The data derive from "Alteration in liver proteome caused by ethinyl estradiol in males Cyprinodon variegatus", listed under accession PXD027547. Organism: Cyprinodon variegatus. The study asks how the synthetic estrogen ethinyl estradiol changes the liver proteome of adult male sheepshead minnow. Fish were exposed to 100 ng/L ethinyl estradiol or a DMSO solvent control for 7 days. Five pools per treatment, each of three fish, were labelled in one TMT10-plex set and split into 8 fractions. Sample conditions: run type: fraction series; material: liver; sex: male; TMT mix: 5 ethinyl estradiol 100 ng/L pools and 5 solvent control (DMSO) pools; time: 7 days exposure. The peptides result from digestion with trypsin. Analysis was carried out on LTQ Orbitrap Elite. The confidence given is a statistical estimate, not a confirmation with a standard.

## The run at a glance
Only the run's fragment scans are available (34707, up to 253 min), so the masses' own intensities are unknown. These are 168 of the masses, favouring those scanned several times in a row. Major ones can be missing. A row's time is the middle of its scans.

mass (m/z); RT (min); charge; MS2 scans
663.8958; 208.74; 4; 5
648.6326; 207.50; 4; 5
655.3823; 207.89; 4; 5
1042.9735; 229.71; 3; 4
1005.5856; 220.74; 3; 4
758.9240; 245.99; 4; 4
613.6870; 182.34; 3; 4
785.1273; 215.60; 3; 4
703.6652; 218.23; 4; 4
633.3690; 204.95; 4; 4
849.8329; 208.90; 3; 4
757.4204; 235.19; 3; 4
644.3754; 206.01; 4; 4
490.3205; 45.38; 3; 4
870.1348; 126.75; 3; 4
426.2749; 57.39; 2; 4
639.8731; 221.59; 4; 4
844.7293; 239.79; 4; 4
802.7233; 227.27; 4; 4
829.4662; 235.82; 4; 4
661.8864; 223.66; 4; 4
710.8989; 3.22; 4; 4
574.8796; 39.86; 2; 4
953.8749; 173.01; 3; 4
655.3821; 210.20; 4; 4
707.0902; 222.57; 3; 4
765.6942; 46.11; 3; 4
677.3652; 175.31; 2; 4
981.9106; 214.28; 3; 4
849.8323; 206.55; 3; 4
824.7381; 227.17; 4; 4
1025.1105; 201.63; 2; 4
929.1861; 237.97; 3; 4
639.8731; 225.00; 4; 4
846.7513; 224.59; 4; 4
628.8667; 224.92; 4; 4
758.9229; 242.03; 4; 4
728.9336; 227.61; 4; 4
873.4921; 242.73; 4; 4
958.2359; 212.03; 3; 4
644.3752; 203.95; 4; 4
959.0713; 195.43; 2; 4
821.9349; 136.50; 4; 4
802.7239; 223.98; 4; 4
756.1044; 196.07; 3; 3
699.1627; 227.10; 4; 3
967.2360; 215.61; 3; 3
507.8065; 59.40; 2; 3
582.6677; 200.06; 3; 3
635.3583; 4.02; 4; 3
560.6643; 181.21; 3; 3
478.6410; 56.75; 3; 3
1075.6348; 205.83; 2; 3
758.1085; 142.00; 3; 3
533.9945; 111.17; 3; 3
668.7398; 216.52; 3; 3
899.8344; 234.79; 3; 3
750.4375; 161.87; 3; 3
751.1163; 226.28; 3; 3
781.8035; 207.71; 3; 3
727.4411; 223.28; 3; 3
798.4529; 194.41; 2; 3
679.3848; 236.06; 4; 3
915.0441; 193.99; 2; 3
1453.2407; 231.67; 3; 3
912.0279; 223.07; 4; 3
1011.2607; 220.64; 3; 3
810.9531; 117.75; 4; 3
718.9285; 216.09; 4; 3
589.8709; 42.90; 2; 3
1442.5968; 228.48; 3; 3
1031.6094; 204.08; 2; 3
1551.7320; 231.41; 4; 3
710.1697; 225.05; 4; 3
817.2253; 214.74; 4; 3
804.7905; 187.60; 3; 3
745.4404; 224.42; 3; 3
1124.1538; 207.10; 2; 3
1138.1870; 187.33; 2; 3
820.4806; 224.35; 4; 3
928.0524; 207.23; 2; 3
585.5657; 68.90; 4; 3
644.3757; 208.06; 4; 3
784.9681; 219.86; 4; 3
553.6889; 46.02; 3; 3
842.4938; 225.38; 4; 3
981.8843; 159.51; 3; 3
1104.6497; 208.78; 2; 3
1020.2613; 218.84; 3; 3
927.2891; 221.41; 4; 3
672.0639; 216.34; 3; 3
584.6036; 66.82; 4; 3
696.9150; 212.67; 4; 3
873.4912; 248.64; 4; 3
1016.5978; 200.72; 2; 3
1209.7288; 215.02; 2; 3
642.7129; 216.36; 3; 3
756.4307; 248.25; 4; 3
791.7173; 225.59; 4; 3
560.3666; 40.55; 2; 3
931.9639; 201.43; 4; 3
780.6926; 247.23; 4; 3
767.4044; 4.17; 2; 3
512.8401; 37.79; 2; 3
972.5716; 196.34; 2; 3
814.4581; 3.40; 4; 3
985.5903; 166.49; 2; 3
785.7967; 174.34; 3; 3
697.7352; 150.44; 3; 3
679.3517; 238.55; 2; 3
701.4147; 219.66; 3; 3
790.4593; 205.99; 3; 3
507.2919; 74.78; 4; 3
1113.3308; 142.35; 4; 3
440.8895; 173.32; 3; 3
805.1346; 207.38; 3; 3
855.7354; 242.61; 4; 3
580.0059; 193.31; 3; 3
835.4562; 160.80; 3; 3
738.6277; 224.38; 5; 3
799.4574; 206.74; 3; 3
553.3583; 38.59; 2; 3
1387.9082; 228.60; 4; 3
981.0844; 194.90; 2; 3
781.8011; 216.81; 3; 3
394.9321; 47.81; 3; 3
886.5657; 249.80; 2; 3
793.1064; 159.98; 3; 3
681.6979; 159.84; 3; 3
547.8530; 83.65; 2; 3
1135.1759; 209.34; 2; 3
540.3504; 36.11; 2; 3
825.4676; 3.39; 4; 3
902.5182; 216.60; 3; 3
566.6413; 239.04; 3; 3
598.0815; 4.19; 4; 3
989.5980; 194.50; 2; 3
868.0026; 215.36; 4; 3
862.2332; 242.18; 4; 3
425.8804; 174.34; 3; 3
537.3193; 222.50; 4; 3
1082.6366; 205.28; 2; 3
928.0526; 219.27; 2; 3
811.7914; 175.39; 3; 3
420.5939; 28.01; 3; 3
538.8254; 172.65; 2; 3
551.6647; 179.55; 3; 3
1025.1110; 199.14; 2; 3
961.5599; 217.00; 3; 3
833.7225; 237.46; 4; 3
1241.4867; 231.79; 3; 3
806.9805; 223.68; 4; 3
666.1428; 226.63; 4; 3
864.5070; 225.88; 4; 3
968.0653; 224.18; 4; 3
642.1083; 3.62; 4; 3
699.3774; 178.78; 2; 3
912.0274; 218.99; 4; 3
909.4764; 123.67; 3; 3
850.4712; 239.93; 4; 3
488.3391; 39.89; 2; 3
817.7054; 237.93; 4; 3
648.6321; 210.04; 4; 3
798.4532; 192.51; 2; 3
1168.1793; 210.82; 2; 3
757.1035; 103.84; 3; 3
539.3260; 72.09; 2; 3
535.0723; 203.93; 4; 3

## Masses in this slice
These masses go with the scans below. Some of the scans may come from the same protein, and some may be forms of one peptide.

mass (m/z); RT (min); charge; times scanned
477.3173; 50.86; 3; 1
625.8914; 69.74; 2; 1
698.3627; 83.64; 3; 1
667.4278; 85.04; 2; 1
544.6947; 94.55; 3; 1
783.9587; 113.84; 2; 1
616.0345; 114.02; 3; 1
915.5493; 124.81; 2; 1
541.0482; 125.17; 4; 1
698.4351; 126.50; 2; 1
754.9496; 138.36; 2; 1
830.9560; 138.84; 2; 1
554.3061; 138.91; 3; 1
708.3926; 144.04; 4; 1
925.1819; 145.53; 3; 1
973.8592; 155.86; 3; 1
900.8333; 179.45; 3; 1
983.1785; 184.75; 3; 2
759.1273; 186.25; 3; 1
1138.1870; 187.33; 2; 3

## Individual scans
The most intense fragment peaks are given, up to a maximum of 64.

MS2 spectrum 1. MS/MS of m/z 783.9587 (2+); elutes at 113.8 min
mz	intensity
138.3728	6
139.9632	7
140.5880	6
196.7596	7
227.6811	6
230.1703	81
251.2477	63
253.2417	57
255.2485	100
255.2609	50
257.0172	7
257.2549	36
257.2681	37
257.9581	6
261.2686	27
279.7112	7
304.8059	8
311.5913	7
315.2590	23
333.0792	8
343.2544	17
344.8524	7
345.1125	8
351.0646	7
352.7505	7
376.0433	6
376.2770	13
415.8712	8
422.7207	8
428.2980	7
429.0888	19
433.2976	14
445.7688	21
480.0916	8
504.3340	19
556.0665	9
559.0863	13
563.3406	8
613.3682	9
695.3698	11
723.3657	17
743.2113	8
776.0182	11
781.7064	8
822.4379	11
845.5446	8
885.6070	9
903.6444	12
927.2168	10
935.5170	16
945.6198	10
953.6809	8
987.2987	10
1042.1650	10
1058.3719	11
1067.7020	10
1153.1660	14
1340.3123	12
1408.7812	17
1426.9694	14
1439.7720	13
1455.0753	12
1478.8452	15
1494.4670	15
Proposed peptide: (tmt)-LYGC(cam)VLQAGK(tmt)
P(correct): 90%
Other possibilities: none found
Peak labels: intact tag (230.1703); a1 (315.2590); b1 (343.2544); y1 (376.2770); y2 (433.2976); y3 (504.3340); b3 (563.3406); a4 (695.3698); b4 (723.3657); b5 (822.4379); b6 (935.5170)

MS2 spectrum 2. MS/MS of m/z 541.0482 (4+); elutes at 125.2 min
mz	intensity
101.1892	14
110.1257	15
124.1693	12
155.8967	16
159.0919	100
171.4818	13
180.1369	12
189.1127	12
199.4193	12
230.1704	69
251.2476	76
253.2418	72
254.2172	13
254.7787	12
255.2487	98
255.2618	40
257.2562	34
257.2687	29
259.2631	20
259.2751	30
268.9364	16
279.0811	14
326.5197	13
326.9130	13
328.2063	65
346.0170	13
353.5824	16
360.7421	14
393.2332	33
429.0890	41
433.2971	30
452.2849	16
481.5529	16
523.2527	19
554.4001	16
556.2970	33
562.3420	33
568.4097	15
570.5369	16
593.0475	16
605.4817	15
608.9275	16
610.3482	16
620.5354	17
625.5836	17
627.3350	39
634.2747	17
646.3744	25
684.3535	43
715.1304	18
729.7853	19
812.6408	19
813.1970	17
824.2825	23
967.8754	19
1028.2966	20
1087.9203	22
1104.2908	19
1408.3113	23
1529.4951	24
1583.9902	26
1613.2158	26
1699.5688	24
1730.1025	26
Proposed peptide: (tmt)-YYAGWADK(tmt)WEGK(tmt)
P(correct): 99%
Other possibilities: none found
Peak labels: imm(W) (159.0919); intact tag (230.1704); b1 (393.2332); y2 (433.2971); b2 (556.2970); y3 (562.3420); b3 (627.3350); y7^2+ (646.3744); b4 (684.3535)

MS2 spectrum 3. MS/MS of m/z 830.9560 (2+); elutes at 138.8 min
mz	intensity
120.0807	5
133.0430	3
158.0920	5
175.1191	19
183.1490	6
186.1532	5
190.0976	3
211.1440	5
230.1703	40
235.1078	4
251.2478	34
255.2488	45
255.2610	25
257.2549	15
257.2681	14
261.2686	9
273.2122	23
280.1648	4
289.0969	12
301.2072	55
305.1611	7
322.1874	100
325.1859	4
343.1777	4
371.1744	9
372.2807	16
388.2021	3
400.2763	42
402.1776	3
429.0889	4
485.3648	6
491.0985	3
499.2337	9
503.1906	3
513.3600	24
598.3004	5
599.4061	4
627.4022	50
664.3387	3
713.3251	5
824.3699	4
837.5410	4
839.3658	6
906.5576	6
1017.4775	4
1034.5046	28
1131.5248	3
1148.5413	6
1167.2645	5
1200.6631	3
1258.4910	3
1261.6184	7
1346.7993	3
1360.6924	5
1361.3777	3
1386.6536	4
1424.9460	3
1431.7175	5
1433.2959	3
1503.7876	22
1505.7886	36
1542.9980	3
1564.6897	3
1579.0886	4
Proposed peptide: (tmt)-AVLNPLC(cam)QVDFR
P(correct): 99%
Other possibilities: none found
Peak labels: imm(F) (120.0807); imm(C(cam)) (133.0430); y1-17 (158.0920); y1 (175.1191); int(PL-28) (183.1490); int(PL) (211.1440); intact tag (230.1703); a1 (273.2122); int(C(cam)Q) (289.0969); b1 (301.2072); y2-17 (305.1611); y2 (322.1874); int(LNP) (325.1859); int(PLC(cam)) (371.1744); a2 (372.2807); b2 (400.2763); int(LC(cam)Q) (402.1776); a3 (485.3648); int(PLC(cam)Q) (499.2337); int(C(cam)QVD) (503.1906); b3 (513.3600); int(PLC(cam)QV) (598.3004); a4 (599.4061); b4 (627.4022); y5 (664.3387); int(PLC(cam)QVD) (713.3251); y6 (824.3699); b6 (837.5410); y8-17 (1017.4775); y8 (1034.5046); y9-17 (1131.5248); y9 (1148.5413); y10 (1261.6184); y11 (1360.6924)

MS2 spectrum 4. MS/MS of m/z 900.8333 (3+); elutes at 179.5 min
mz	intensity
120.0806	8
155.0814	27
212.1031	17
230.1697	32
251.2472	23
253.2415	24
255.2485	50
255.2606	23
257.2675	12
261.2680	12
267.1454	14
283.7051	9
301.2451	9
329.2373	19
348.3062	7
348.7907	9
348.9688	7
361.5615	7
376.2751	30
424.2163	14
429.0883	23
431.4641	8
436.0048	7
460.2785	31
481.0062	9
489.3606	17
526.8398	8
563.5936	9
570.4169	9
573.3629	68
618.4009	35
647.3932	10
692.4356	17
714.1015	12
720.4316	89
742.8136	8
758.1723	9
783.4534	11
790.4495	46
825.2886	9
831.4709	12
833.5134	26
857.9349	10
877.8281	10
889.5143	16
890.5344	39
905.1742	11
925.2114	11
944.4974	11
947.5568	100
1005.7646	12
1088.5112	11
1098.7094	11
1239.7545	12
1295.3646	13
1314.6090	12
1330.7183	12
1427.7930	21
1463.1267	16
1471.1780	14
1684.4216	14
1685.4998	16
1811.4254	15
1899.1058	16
Proposed peptide: (tmt)-VMLFIGGPPTQGPGMVVGDELK(tmt)
P(correct): 99%
Other possibilities: none found
Peak labels: imm(F) (120.0806); int(GP) (155.0814); int(GGP) (212.1031); intact tag (230.1697); a1 (301.2451); b1 (329.2373); y1 (376.2751); int(PPTQ) (424.2163); b2 (460.2785); y2 (489.3606); b3 (573.3629); y3 (618.4009); a4 (692.4356); b4 (720.4316); y5 (790.4495); b5 (833.5134); y6 (889.5143); b6 (890.5344); b7 (947.5568); y11 (1330.7183); b12 (1427.7930)

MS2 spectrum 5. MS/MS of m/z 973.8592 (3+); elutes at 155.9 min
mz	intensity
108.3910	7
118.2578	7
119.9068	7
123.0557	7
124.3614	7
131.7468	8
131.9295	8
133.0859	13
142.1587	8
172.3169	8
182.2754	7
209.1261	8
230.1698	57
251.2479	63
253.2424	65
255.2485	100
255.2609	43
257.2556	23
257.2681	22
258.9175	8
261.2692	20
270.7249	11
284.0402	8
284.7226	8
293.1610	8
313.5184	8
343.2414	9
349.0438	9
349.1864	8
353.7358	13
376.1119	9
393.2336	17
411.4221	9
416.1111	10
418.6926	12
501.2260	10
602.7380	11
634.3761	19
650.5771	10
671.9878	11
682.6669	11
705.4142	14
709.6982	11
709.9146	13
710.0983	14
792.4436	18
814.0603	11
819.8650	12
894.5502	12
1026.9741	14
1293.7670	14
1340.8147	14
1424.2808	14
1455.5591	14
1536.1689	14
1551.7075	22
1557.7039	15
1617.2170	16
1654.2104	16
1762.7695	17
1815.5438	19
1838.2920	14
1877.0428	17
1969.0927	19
Proposed peptide: (tmt)-YGLAASVFTNDIDK(tmt)ANYVSSGLR
P(correct): 55%
Other possibilities: none found
Peak labels: intact tag (230.1698); b1 (393.2336); b4 (634.3761); b5 (705.4142); b6 (792.4436)

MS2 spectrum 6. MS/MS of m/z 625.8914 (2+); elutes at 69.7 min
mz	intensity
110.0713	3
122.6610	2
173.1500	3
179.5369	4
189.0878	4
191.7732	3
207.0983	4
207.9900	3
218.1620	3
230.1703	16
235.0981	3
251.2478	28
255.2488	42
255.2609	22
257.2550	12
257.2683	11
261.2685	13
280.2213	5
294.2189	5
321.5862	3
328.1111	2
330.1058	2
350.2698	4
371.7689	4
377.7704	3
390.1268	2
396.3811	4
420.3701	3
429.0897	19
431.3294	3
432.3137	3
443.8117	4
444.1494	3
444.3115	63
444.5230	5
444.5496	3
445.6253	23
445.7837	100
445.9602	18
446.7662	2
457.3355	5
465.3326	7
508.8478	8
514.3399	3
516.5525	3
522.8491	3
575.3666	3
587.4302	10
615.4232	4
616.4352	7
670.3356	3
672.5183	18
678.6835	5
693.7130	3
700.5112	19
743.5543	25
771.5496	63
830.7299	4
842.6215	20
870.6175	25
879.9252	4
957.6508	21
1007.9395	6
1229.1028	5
Proposed peptide: (tmt)-K(tmt)LAVSSST
P(correct): 99%
Other possibilities: none found
Peak labels: y2-18 (189.0878); y2 (207.0983); intact tag (230.1703); b6-17^2+ (514.3399); b6^2+ (522.8491); b1 (587.4302); a2 (672.5183); b2 (700.5112); a3 (743.5543); b3 (771.5496); a4 (842.6215); b4 (870.6175); b5 (957.6508)

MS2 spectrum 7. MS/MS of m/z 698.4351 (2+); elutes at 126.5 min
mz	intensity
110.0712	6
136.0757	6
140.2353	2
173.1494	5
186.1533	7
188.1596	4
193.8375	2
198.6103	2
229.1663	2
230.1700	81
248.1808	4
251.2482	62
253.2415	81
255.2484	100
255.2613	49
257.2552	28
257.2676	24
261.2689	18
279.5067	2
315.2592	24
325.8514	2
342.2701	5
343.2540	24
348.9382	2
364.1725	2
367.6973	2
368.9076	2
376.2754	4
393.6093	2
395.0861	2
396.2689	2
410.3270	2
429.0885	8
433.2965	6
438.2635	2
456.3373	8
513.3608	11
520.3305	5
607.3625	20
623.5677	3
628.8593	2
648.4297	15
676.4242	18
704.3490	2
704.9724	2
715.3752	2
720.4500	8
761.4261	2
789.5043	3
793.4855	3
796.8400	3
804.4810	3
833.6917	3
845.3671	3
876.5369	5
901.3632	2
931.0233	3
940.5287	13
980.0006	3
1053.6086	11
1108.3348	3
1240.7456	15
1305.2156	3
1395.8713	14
Proposed peptide: (tmt)-ILGYISSGK(tmt)
P(correct): 99%
Other possibilities: none found
Peak labels: imm(Y) (136.0757); intact tag (230.1700); a1 (315.2592); b1 (343.2540); y1 (376.2754); y2 (433.2965); b2 (456.3373); b3 (513.3608); y3 (520.3305); y4 (607.3625); a4 (648.4297); b4 (676.4242); y5 (720.4500); b5 (789.5043); b6 (876.5369); y7 (940.5287); y8 (1053.6086)

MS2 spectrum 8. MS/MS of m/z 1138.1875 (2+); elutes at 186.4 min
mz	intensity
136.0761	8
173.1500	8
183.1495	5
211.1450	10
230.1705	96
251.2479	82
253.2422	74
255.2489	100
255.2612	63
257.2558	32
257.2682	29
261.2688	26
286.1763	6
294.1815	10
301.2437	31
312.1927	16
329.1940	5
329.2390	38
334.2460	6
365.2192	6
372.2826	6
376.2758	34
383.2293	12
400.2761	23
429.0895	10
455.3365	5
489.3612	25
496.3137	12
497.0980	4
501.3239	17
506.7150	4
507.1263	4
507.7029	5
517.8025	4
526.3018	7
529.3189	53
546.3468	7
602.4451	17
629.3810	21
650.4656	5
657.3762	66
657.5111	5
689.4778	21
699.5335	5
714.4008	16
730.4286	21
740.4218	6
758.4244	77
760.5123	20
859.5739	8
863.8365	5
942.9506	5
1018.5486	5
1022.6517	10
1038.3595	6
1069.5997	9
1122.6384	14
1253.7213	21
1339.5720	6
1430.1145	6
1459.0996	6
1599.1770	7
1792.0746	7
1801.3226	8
Proposed peptide: (tmt)-VAEQTPLTALYVASLIK(tmt)
P(correct): 99%
Other possibilities: none found
Peak labels: imm(Y) (136.0761); intact tag (230.1705); int(LTA) (286.1763); int(TPL-18) (294.1815); a1 (301.2437); int(TPL) (312.1927); b1 (329.2390); a2 (372.2826); y1 (376.2758); int(PLTA) (383.2293); b2 (400.2761); y2 (489.3612); int(PLTAL) (496.3137); a3 (501.3239); b3 (529.3189); y3 (602.4451); a4 (629.3810); b4 (657.3762); y4 (689.4778); a5 (730.4286); b5-18 (740.4218); b5 (758.4244); y5 (760.5123); y6 (859.5739); y7 (1022.6517); b8 (1069.5997); b9-18 (1122.6384); b10 (1253.7213)

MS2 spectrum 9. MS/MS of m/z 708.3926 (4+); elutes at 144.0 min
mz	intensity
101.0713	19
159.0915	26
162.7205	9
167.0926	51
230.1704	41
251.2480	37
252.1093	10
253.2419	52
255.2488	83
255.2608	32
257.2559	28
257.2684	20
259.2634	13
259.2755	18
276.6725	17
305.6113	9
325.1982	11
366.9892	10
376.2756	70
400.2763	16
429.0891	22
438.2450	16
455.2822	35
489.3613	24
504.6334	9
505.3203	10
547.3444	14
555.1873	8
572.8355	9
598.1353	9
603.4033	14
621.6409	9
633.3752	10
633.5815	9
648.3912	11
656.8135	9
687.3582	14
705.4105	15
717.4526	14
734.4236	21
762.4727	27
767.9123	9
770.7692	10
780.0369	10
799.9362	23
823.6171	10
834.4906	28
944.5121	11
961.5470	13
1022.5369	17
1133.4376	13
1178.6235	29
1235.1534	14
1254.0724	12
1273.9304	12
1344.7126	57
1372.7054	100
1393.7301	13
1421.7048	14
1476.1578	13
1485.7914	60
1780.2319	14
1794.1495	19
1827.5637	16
Proposed peptide: (tmt)-VAFTGSTEVGH(cam)LIQQAAGSSNLK(tmt)
P(correct): 75%
Other possibilities: none found
Peak labels: imm(Q) (101.0713); intact tag (230.1704); y1 (376.2756); b2 (400.2763); y2 (489.3613); b3 (547.3444); y3 (603.4033); b4 (648.3912); b5 (705.4105); b13^2+ (799.9362); y6 (834.4906); b8 (1022.5369); b10 (1178.6235); a11 (1344.7126); b11 (1372.7054); b12 (1485.7914)

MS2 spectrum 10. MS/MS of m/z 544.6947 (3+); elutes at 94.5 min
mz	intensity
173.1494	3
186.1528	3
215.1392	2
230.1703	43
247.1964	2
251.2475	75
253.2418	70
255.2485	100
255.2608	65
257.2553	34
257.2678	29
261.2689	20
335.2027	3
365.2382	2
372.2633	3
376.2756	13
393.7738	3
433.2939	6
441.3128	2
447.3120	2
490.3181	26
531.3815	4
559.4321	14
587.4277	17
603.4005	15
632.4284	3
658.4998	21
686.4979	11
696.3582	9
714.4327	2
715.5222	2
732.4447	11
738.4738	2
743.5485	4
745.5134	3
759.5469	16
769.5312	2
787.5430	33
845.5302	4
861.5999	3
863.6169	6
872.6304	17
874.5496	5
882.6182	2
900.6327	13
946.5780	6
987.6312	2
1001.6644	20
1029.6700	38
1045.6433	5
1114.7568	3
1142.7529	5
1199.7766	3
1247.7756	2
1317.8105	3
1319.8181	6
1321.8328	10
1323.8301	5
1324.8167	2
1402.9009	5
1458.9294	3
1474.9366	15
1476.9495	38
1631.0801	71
Proposed peptide: (tmt)-K(tmt)VTLELGGK(tmt)
P(correct): 99%
Other possibilities: none found
Peak labels: intact tag (230.1703); y1 (376.2756); y2 (433.2939); y3 (490.3181); a1 (559.4321); b1 (587.4277); y4 (603.4005); a2 (658.4998); b2 (686.4979); y5-18 (714.4327); y5 (732.4447); a3 (759.5469); b3-18 (769.5312); b3 (787.5430); y6 (845.5302); a4 (872.6304); b4-18 (882.6182); b4 (900.6327); y7 (946.5780); b5 (1029.6700); y8 (1045.6433); a6 (1114.7568); b6 (1142.7529); b7 (1199.7766)

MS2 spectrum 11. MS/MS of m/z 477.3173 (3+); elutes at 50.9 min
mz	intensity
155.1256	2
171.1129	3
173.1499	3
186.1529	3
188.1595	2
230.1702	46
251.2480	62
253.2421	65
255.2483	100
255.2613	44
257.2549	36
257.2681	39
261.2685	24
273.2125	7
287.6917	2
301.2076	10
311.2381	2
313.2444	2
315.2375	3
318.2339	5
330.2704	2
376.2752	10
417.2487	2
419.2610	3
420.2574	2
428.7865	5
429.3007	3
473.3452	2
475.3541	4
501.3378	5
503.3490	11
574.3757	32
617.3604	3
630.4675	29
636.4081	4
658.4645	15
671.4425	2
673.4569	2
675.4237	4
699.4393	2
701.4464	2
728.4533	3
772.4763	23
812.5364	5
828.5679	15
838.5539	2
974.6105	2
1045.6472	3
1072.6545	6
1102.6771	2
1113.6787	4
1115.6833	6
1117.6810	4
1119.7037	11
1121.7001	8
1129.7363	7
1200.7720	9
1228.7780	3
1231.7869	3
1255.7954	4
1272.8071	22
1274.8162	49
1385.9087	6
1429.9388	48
Proposed peptide: (tmt)-AK(tmt)PTPTK(tmt)
P(correct): 98%
Other possibilities: none found
Peak labels: intact tag (230.1702); a1 (273.2125); y3^2+ (287.6917); b1 (301.2076); y1 (376.2752); b4^2+ (428.7865); y3 (574.3757); a2 (630.4675); b2 (658.4645); y4 (675.4237); y5 (772.4763); b4-18 (838.5539); y6 (1129.7363); p (1429.9388)

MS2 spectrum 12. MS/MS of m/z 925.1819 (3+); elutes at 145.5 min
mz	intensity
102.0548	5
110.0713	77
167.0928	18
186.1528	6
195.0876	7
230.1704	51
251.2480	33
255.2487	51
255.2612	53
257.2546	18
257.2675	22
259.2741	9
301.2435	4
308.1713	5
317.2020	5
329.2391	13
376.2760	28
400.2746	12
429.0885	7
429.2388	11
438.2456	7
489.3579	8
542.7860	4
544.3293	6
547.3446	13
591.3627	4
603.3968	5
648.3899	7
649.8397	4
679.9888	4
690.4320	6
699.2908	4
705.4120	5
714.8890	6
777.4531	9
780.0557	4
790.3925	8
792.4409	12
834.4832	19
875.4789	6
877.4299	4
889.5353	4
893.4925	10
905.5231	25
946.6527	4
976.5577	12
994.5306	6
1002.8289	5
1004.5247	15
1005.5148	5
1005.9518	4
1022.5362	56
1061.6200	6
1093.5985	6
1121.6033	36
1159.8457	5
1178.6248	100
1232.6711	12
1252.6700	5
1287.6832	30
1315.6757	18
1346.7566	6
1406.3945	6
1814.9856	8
Proposed peptide: (tmt)-VAFTGSTEVGHLIQQAAGSSNLK(tmt)
P(correct): 99%
Other possibilities: none found
Peak labels: imm(E) (102.0548); imm(H) (110.0713); int(GH-28) (167.0928); int(GH) (195.0876); intact tag (230.1704); a1 (301.2435); int(GHL) (308.1713); b1 (329.2391); y1 (376.2760); b2 (400.2746); y2 (489.3579); b3 (547.3446); y3 (603.3968); b4 (648.3899); y4 (690.4320); b5 (705.4120); b12^2+ (714.8890); y5 (777.4531); b6 (792.4409); y6 (834.4832); b7-18 (875.4789); b7 (893.4925); y7 (905.5231); y8 (976.5577); b8-18 (1004.5247); b8 (1022.5362); a9 (1093.5985); b9 (1121.6033); b10 (1178.6248); y10 (1232.6711); a11 (1287.6832); b11 (1315.6757)

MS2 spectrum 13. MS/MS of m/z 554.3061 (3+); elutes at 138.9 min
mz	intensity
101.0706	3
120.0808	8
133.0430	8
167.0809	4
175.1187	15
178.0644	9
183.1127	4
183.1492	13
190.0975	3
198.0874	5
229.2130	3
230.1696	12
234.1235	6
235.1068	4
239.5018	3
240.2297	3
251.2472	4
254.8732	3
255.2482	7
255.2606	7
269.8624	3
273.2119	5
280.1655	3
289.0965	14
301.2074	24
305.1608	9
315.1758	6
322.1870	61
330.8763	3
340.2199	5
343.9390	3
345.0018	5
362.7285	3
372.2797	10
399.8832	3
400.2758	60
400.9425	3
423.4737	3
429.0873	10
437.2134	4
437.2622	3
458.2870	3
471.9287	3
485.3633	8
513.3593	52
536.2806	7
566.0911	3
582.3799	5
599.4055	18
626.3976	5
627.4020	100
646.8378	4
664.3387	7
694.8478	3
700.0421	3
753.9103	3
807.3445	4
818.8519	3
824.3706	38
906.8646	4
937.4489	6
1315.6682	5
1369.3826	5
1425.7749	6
Same neutral mass as scan 3, in a different charge state and at about the same time. Recurring here: that scan's b1, b2, b3, b4, y1, y2, y5 and y6.
Proposed peptide: (tmt)-AVLNPLC(cam)QVDFR
P(correct): 99%
Other possibilities: none found
Peak labels: imm(Q) (101.0706); imm(F) (120.0808); imm(C(cam)) (133.0430); y1 (175.1187); intact tag (230.1696); a1 (273.2119); int(C(cam)Q) (289.0965); b1 (301.2074); y2-17 (305.1608); y2 (322.1870); a2 (372.2797); b2 (400.2758); y3 (437.2134); a3 (485.3633); b3 (513.3593); y4 (536.2806); a4 (599.4055); b4 (627.4020); y5 (664.3387); y6-17 (807.3445); y6 (824.3706); y7 (937.4489)

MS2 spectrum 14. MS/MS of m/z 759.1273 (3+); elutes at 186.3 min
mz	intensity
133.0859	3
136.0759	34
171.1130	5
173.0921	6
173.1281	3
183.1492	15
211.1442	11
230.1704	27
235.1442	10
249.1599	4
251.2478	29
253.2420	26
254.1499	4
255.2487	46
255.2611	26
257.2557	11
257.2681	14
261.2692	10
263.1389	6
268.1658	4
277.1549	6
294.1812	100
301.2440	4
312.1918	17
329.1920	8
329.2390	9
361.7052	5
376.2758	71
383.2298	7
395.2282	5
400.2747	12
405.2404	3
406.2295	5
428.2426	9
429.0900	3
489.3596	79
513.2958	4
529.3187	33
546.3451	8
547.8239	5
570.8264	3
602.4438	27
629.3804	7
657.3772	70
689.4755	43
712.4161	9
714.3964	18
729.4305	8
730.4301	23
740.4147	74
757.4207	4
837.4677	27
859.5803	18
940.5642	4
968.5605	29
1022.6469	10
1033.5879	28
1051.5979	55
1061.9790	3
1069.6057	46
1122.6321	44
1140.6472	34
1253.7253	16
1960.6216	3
The same neutral mass as scan 8, at another charge and at about the same time. Recurring here: scan 8's b8, b10, y1, y2, y3, y4, y6 and y7.
Proposed peptide: (tmt)-VAEQTPLTALYVASLIK(tmt)
P(correct): 99%
Other possibilities: none found
Peak labels: imm(Y) (136.0759); int(VA) (171.1130); int(TA) (173.0921); int(PL-28) (183.1492); int(PL) (211.1442); intact tag (230.1704); int(YV-28) (235.1442); int(LY-28) (249.1599); int(YV) (263.1389); int(LY) (277.1549); int(TPL-18) (294.1812); a1 (301.2440); int(TPL) (312.1918); b1 (329.2390); y1 (376.2758); int(PLTA) (383.2298); b2 (400.2747); y2 (489.3596); b3 (529.3187); y3 (602.4438); a4 (629.3804); b4 (657.3772); y4 (689.4755); b5-18 (740.4147); b6-18 (837.4677); y6 (859.5803); a7 (940.5642); b7 (968.5605); y7 (1022.6469); b8-18 (1051.5979); b8 (1069.6057); b9-18 (1122.6321); b9 (1140.6472); b10 (1253.7253)

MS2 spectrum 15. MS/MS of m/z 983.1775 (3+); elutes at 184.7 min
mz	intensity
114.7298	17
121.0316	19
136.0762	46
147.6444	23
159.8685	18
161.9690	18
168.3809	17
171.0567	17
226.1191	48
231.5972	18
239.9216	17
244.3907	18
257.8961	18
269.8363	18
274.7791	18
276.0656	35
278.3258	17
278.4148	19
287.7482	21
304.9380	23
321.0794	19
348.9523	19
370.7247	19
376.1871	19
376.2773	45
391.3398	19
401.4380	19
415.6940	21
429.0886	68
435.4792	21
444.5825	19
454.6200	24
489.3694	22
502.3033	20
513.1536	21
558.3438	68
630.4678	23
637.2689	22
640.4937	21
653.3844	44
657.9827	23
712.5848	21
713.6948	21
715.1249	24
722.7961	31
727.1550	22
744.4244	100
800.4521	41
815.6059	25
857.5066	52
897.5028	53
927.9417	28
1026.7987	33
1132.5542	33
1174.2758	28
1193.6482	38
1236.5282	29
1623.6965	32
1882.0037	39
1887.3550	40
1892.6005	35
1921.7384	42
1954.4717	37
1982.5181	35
Proposed peptide: (tmt)-AGTVWIN(deam)C(cam)YNVFVPQAPFGGYK(tmt)
P(correct): 80%
Other possibilities: (tmt)-AGTVWINC(cam)YN(deam)VFVPQAPFGGYK(tmt), 10%
Peak labels (top candidate): imm(Y) (136.0762); y1 (376.2773); b4 (558.3438); y4 (653.3844); b5 (744.4244); y5 (800.4521); b6 (857.5066); y6 (897.5028); b8 (1132.5542); y9 (1193.6482)

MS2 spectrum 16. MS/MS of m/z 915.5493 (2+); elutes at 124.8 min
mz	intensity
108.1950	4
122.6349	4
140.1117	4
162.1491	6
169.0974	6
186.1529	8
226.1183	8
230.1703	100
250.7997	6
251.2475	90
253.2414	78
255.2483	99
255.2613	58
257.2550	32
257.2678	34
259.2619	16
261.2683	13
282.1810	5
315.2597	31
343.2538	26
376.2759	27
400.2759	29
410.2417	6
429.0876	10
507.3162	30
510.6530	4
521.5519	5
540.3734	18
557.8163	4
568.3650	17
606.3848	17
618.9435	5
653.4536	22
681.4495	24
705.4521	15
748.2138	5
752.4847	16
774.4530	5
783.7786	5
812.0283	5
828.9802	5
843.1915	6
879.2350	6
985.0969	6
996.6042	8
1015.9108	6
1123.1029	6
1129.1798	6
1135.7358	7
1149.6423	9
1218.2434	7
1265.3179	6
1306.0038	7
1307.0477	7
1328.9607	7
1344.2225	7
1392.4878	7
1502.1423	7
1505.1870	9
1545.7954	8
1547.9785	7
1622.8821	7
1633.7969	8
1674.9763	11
Proposed peptide: (tmt)-LGPALATGNTVVMK(tmt)
P(correct): 99%
Other possibilities: none found
Peak labels: int(GPA) (226.1183); intact tag (230.1703); int(PAL) (282.1810); a1 (315.2597); b1 (343.2538); y1 (376.2759); b2 (400.2759); y2 (507.3162); a4 (540.3734); b4 (568.3650); y3 (606.3848); a5 (653.4536); b5 (681.4495); y4 (705.4521); b6 (752.4847); y9 (1149.6423)

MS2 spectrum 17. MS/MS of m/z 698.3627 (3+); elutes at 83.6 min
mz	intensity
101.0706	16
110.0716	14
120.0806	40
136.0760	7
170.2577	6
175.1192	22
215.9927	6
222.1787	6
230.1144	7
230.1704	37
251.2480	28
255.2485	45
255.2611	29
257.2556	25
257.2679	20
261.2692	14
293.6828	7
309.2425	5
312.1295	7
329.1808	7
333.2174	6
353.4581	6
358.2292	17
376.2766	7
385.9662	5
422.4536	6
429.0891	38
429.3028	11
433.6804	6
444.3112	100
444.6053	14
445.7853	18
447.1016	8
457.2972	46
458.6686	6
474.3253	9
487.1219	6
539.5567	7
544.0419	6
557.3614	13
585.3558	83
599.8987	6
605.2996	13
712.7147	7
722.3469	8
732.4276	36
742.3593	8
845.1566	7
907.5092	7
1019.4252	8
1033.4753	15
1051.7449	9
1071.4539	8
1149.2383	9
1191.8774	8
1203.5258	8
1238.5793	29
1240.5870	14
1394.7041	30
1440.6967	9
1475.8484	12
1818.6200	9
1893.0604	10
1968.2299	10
Proposed peptide: (tmt)-GAVQFVTQYQHSNTQR
P(correct): 99%
Other possibilities: none found
Peak labels: imm(Q) (101.0706); imm(H) (110.0716); imm(F) (120.0806); imm(Y) (136.0760); y1 (175.1192); intact tag (230.1704); int(VTQ) (329.1808); b2 (358.2292); a3 (429.3028); b3 (457.2972); a4 (557.3614); b4 (585.3558); y5 (605.2996); b5 (732.4276); y6 (742.3593); y8 (1033.4753)

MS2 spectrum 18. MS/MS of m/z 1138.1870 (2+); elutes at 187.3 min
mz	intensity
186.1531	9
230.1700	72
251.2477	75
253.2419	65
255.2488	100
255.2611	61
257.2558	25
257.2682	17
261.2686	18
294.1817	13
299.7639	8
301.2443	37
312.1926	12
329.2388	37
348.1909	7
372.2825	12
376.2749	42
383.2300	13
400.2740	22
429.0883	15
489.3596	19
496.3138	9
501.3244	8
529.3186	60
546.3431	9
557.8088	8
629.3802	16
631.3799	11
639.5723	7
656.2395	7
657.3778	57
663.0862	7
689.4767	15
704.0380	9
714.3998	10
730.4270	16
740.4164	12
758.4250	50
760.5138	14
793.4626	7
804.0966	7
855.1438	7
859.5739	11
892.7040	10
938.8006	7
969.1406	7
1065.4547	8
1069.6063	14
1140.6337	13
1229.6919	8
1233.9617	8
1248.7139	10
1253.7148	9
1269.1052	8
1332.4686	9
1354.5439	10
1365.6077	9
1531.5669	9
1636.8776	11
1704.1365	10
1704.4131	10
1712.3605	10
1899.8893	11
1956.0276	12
Same neutral mass as scan 14, at another charge. Recurring here: scan 14's b4, b8, b9, b10, y1, y2, y4 and y6.
Proposed peptide: (tmt)-VAEQTPLTALYVASLIK(tmt)
P(correct): 99%
Other possibilities: none found
Peak labels: intact tag (230.1700); int(TPL-18) (294.1817); a1 (301.2443); int(TPL) (312.1926); b1 (329.2388); int(ALY) (348.1909); a2 (372.2825); y1 (376.2749); int(PLTA) (383.2300); b2 (400.2740); y2 (489.3596); int(PLTAL) (496.3138); a3 (501.3244); b3 (529.3186); a4 (629.3802); b4 (657.3778); y4 (689.4767); a5 (730.4270); b5-18 (740.4164); b5 (758.4250); y5 (760.5138); y6 (859.5739); b8 (1069.6063); b9 (1140.6337); b10 (1253.7148)

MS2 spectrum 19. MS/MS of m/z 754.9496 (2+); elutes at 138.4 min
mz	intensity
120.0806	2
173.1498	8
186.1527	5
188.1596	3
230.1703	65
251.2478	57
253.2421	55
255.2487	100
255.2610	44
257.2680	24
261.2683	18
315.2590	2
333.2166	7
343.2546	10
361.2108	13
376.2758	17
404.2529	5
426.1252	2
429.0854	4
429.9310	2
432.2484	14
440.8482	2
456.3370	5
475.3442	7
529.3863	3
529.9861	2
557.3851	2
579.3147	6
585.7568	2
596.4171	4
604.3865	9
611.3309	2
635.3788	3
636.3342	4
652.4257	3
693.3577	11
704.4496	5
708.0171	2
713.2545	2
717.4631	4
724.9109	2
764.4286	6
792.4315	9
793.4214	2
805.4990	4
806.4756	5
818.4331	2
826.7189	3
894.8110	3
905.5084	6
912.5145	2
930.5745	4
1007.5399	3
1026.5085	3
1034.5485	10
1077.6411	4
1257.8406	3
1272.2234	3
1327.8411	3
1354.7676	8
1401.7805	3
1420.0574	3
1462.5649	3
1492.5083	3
Proposed peptide: (tmt)-MAFGGVLEVK(tmt)
P(correct): 99%
Other possibilities: none found
Peak labels: imm(F) (120.0806); intact tag (230.1703); a1 (333.2166); b1 (361.2108); y1 (376.2758); a2 (404.2529); b2 (432.2484); y2 (475.3442); b3 (579.3147); y3 (604.3865); b4 (636.3342); b5 (693.3577); y4 (717.4631); a6 (764.4286); b6 (792.4315); b7 (905.5084); y7 (930.5745); b8 (1034.5485); y8 (1077.6411)

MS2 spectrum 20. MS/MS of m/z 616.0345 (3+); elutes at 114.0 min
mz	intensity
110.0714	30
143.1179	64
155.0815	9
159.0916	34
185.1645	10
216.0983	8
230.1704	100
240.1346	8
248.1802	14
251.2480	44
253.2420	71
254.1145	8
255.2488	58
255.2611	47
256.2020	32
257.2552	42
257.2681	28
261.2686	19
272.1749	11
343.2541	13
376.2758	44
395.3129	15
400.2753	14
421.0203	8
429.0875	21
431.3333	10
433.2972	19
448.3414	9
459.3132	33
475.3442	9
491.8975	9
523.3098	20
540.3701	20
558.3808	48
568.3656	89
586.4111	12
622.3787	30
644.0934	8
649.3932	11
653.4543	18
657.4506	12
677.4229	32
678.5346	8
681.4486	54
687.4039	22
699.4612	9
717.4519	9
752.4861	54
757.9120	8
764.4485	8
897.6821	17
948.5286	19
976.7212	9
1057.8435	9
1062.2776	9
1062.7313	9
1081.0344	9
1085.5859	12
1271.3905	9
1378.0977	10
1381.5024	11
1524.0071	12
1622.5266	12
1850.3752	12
Against scan 16, this peptide measures about 16.00 Da heavier. The peaks in common include that scan's b1, b2, b4, b5, b6 and y1. Moved by the same mass: that scan's y2 to 523.3098, y3 to 622.3787.
Proposed peptide: (tmt)-LGPALATGNTVVM(ox)K(tmt)
P(correct): 99%
Other possibilities: none found
Peak labels: intact tag (230.1704); b1 (343.2541); y1 (376.2758); b2 (400.2753); y2-64 (459.3132); y2 (523.3098); a4 (540.3701); y3-64 (558.3808); b4 (568.3656); y3 (622.3787); a5 (653.4543); y4-64 (657.4506); b5 (681.4486); b6 (752.4861)

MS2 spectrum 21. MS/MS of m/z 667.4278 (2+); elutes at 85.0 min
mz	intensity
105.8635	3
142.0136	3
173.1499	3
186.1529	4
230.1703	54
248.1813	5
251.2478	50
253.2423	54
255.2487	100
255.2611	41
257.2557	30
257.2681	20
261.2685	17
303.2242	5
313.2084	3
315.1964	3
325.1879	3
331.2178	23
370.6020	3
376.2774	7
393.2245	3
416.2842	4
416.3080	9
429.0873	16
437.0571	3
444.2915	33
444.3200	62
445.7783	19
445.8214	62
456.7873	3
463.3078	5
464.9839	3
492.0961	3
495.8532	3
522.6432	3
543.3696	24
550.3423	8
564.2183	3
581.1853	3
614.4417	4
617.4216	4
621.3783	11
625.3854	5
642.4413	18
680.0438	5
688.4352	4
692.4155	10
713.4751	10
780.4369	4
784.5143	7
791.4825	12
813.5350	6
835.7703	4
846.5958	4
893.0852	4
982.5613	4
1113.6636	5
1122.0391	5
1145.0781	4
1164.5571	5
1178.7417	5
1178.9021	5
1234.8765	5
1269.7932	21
Proposed peptide: (tmt)-TIVVAASSK(tmt)
P(correct): 99%
Other possibilities: none found
Peak labels: intact tag (230.1703); a1 (303.2242); b1 (331.2178); y1 (376.2774); a2 (416.3080); y7^2+ (445.7783); y2 (463.3078); b3 (543.3696); y3 (550.3423); a4 (614.4417); y4 (621.3783); b4 (642.4413); y5 (692.4155); b5 (713.4751); b6 (784.5143); y6 (791.4825)

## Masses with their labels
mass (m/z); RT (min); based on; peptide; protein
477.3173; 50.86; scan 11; (tmt)-AK(tmt)PTPTK(tmt); Nucleophosmin 1a (A0A3Q2GFJ3)
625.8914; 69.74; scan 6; (tmt)-K(tmt)LAVSSST; Protein transport protein SEC23 (A0A3Q2GNZ3)
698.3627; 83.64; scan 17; (tmt)-GAVQFVTQYQHSNTQR; Protein transport protein SEC23 (A0A3Q2GNZ3)
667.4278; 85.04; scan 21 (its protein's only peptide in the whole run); (tmt)-TIVVAASSK(tmt); FERM, ARHGEF and pleckstrin domain-containing protein 2 (A0A3Q2EBR0) (rests on one peptide)
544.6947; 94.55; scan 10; (tmt)-K(tmt)VTLELGGK(tmt); aldehyde dehydrogenase (NAD(+)) (A0A3Q2D3U8)
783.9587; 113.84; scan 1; (tmt)-LYGC(cam)VLQAGK(tmt); Nucleophosmin 1a (A0A3Q2GFJ3)
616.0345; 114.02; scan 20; (tmt)-LGPALATGNTVVM(ox)K(tmt); aldehyde dehydrogenase (NAD(+)) (A0A3Q2D3U8)
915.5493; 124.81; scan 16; (tmt)-LGPALATGNTVVMK(tmt); aldehyde dehydrogenase (NAD(+)) (A0A3Q2D3U8)
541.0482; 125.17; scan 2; (tmt)-YYAGWADK(tmt)WEGK(tmt); aldehyde dehydrogenase (NAD(+)) (A0A3Q2D3U8)
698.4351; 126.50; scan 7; (tmt)-ILGYISSGK(tmt); aldehyde dehydrogenase (NAD(+)) (A0A3Q2D3U8)
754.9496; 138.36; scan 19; (tmt)-MAFGGVLEVK(tmt); Protein transport protein SEC23 (A0A3Q2GNZ3)
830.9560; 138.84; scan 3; (tmt)-AVLNPLC(cam)QVDFR; Protein transport protein SEC23 (A0A3Q2GNZ3)
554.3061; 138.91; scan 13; (tmt)-AVLNPLC(cam)QVDFR; Protein transport protein SEC23 (A0A3Q2GNZ3)
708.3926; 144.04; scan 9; (tmt)-VAFTGSTEVGH(cam)LIQQAAGSSNLK(tmt) (uncertain); aldehyde dehydrogenase (NAD(+)) (A0A3Q2D3U8), if the peptide is right
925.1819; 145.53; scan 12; (tmt)-VAFTGSTEVGHLIQQAAGSSNLK(tmt); aldehyde dehydrogenase (NAD(+)) (A0A3Q2D3U8)
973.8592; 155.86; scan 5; (tmt)-YGLAASVFTNDIDK(tmt)ANYVSSGLR (uncertain); aldehyde dehydrogenase (NAD(+)) (A0A3Q2D3U8), if the peptide is right
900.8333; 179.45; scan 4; (tmt)-VMLFIGGPPTQGPGMVVGDELK(tmt); Protein transport protein SEC23 (A0A3Q2GNZ3)
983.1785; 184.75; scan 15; (tmt)-AGTVWIN(deam)C(cam)YNVFVPQAPFGGYK(tmt) (uncertain); aldehyde dehydrogenase (NAD(+)) (A0A3Q2D3U8)
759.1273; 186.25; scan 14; (tmt)-VAEQTPLTALYVASLIK(tmt); aldehyde dehydrogenase (NAD(+)) (A0A3Q2D3U8)
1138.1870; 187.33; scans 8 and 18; (tmt)-VAEQTPLTALYVASLIK(tmt); aldehyde dehydrogenase (NAD(+)) (A0A3Q2D3U8)

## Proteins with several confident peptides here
- Scans 1 and 11: 2 peptides of Nucleophosmin 1a (A0A3Q2GFJ3). These scans cover residues 15-24 and 194-200 of its 296 residues.
- Scans 2, 7, 8, 10, 12, 14, 15, 16, 18 and 20: 7 peptides of aldehyde dehydrogenase (NAD(+)) (A0A3Q2D3U8). These scans cover residues 148-159, 196-226, 258-289, 370-378 and 465-486 of its 517 residues. Scans 5 and 9 may belong here too.
- Scans 3, 4, 6, 13, 17 and 19: 5 peptides of Protein transport protein SEC23 (A0A3Q2GNZ3). These scans cover residues 68-79, 287-308, 401-410, 478-493 and 759-766 of its 766 residues.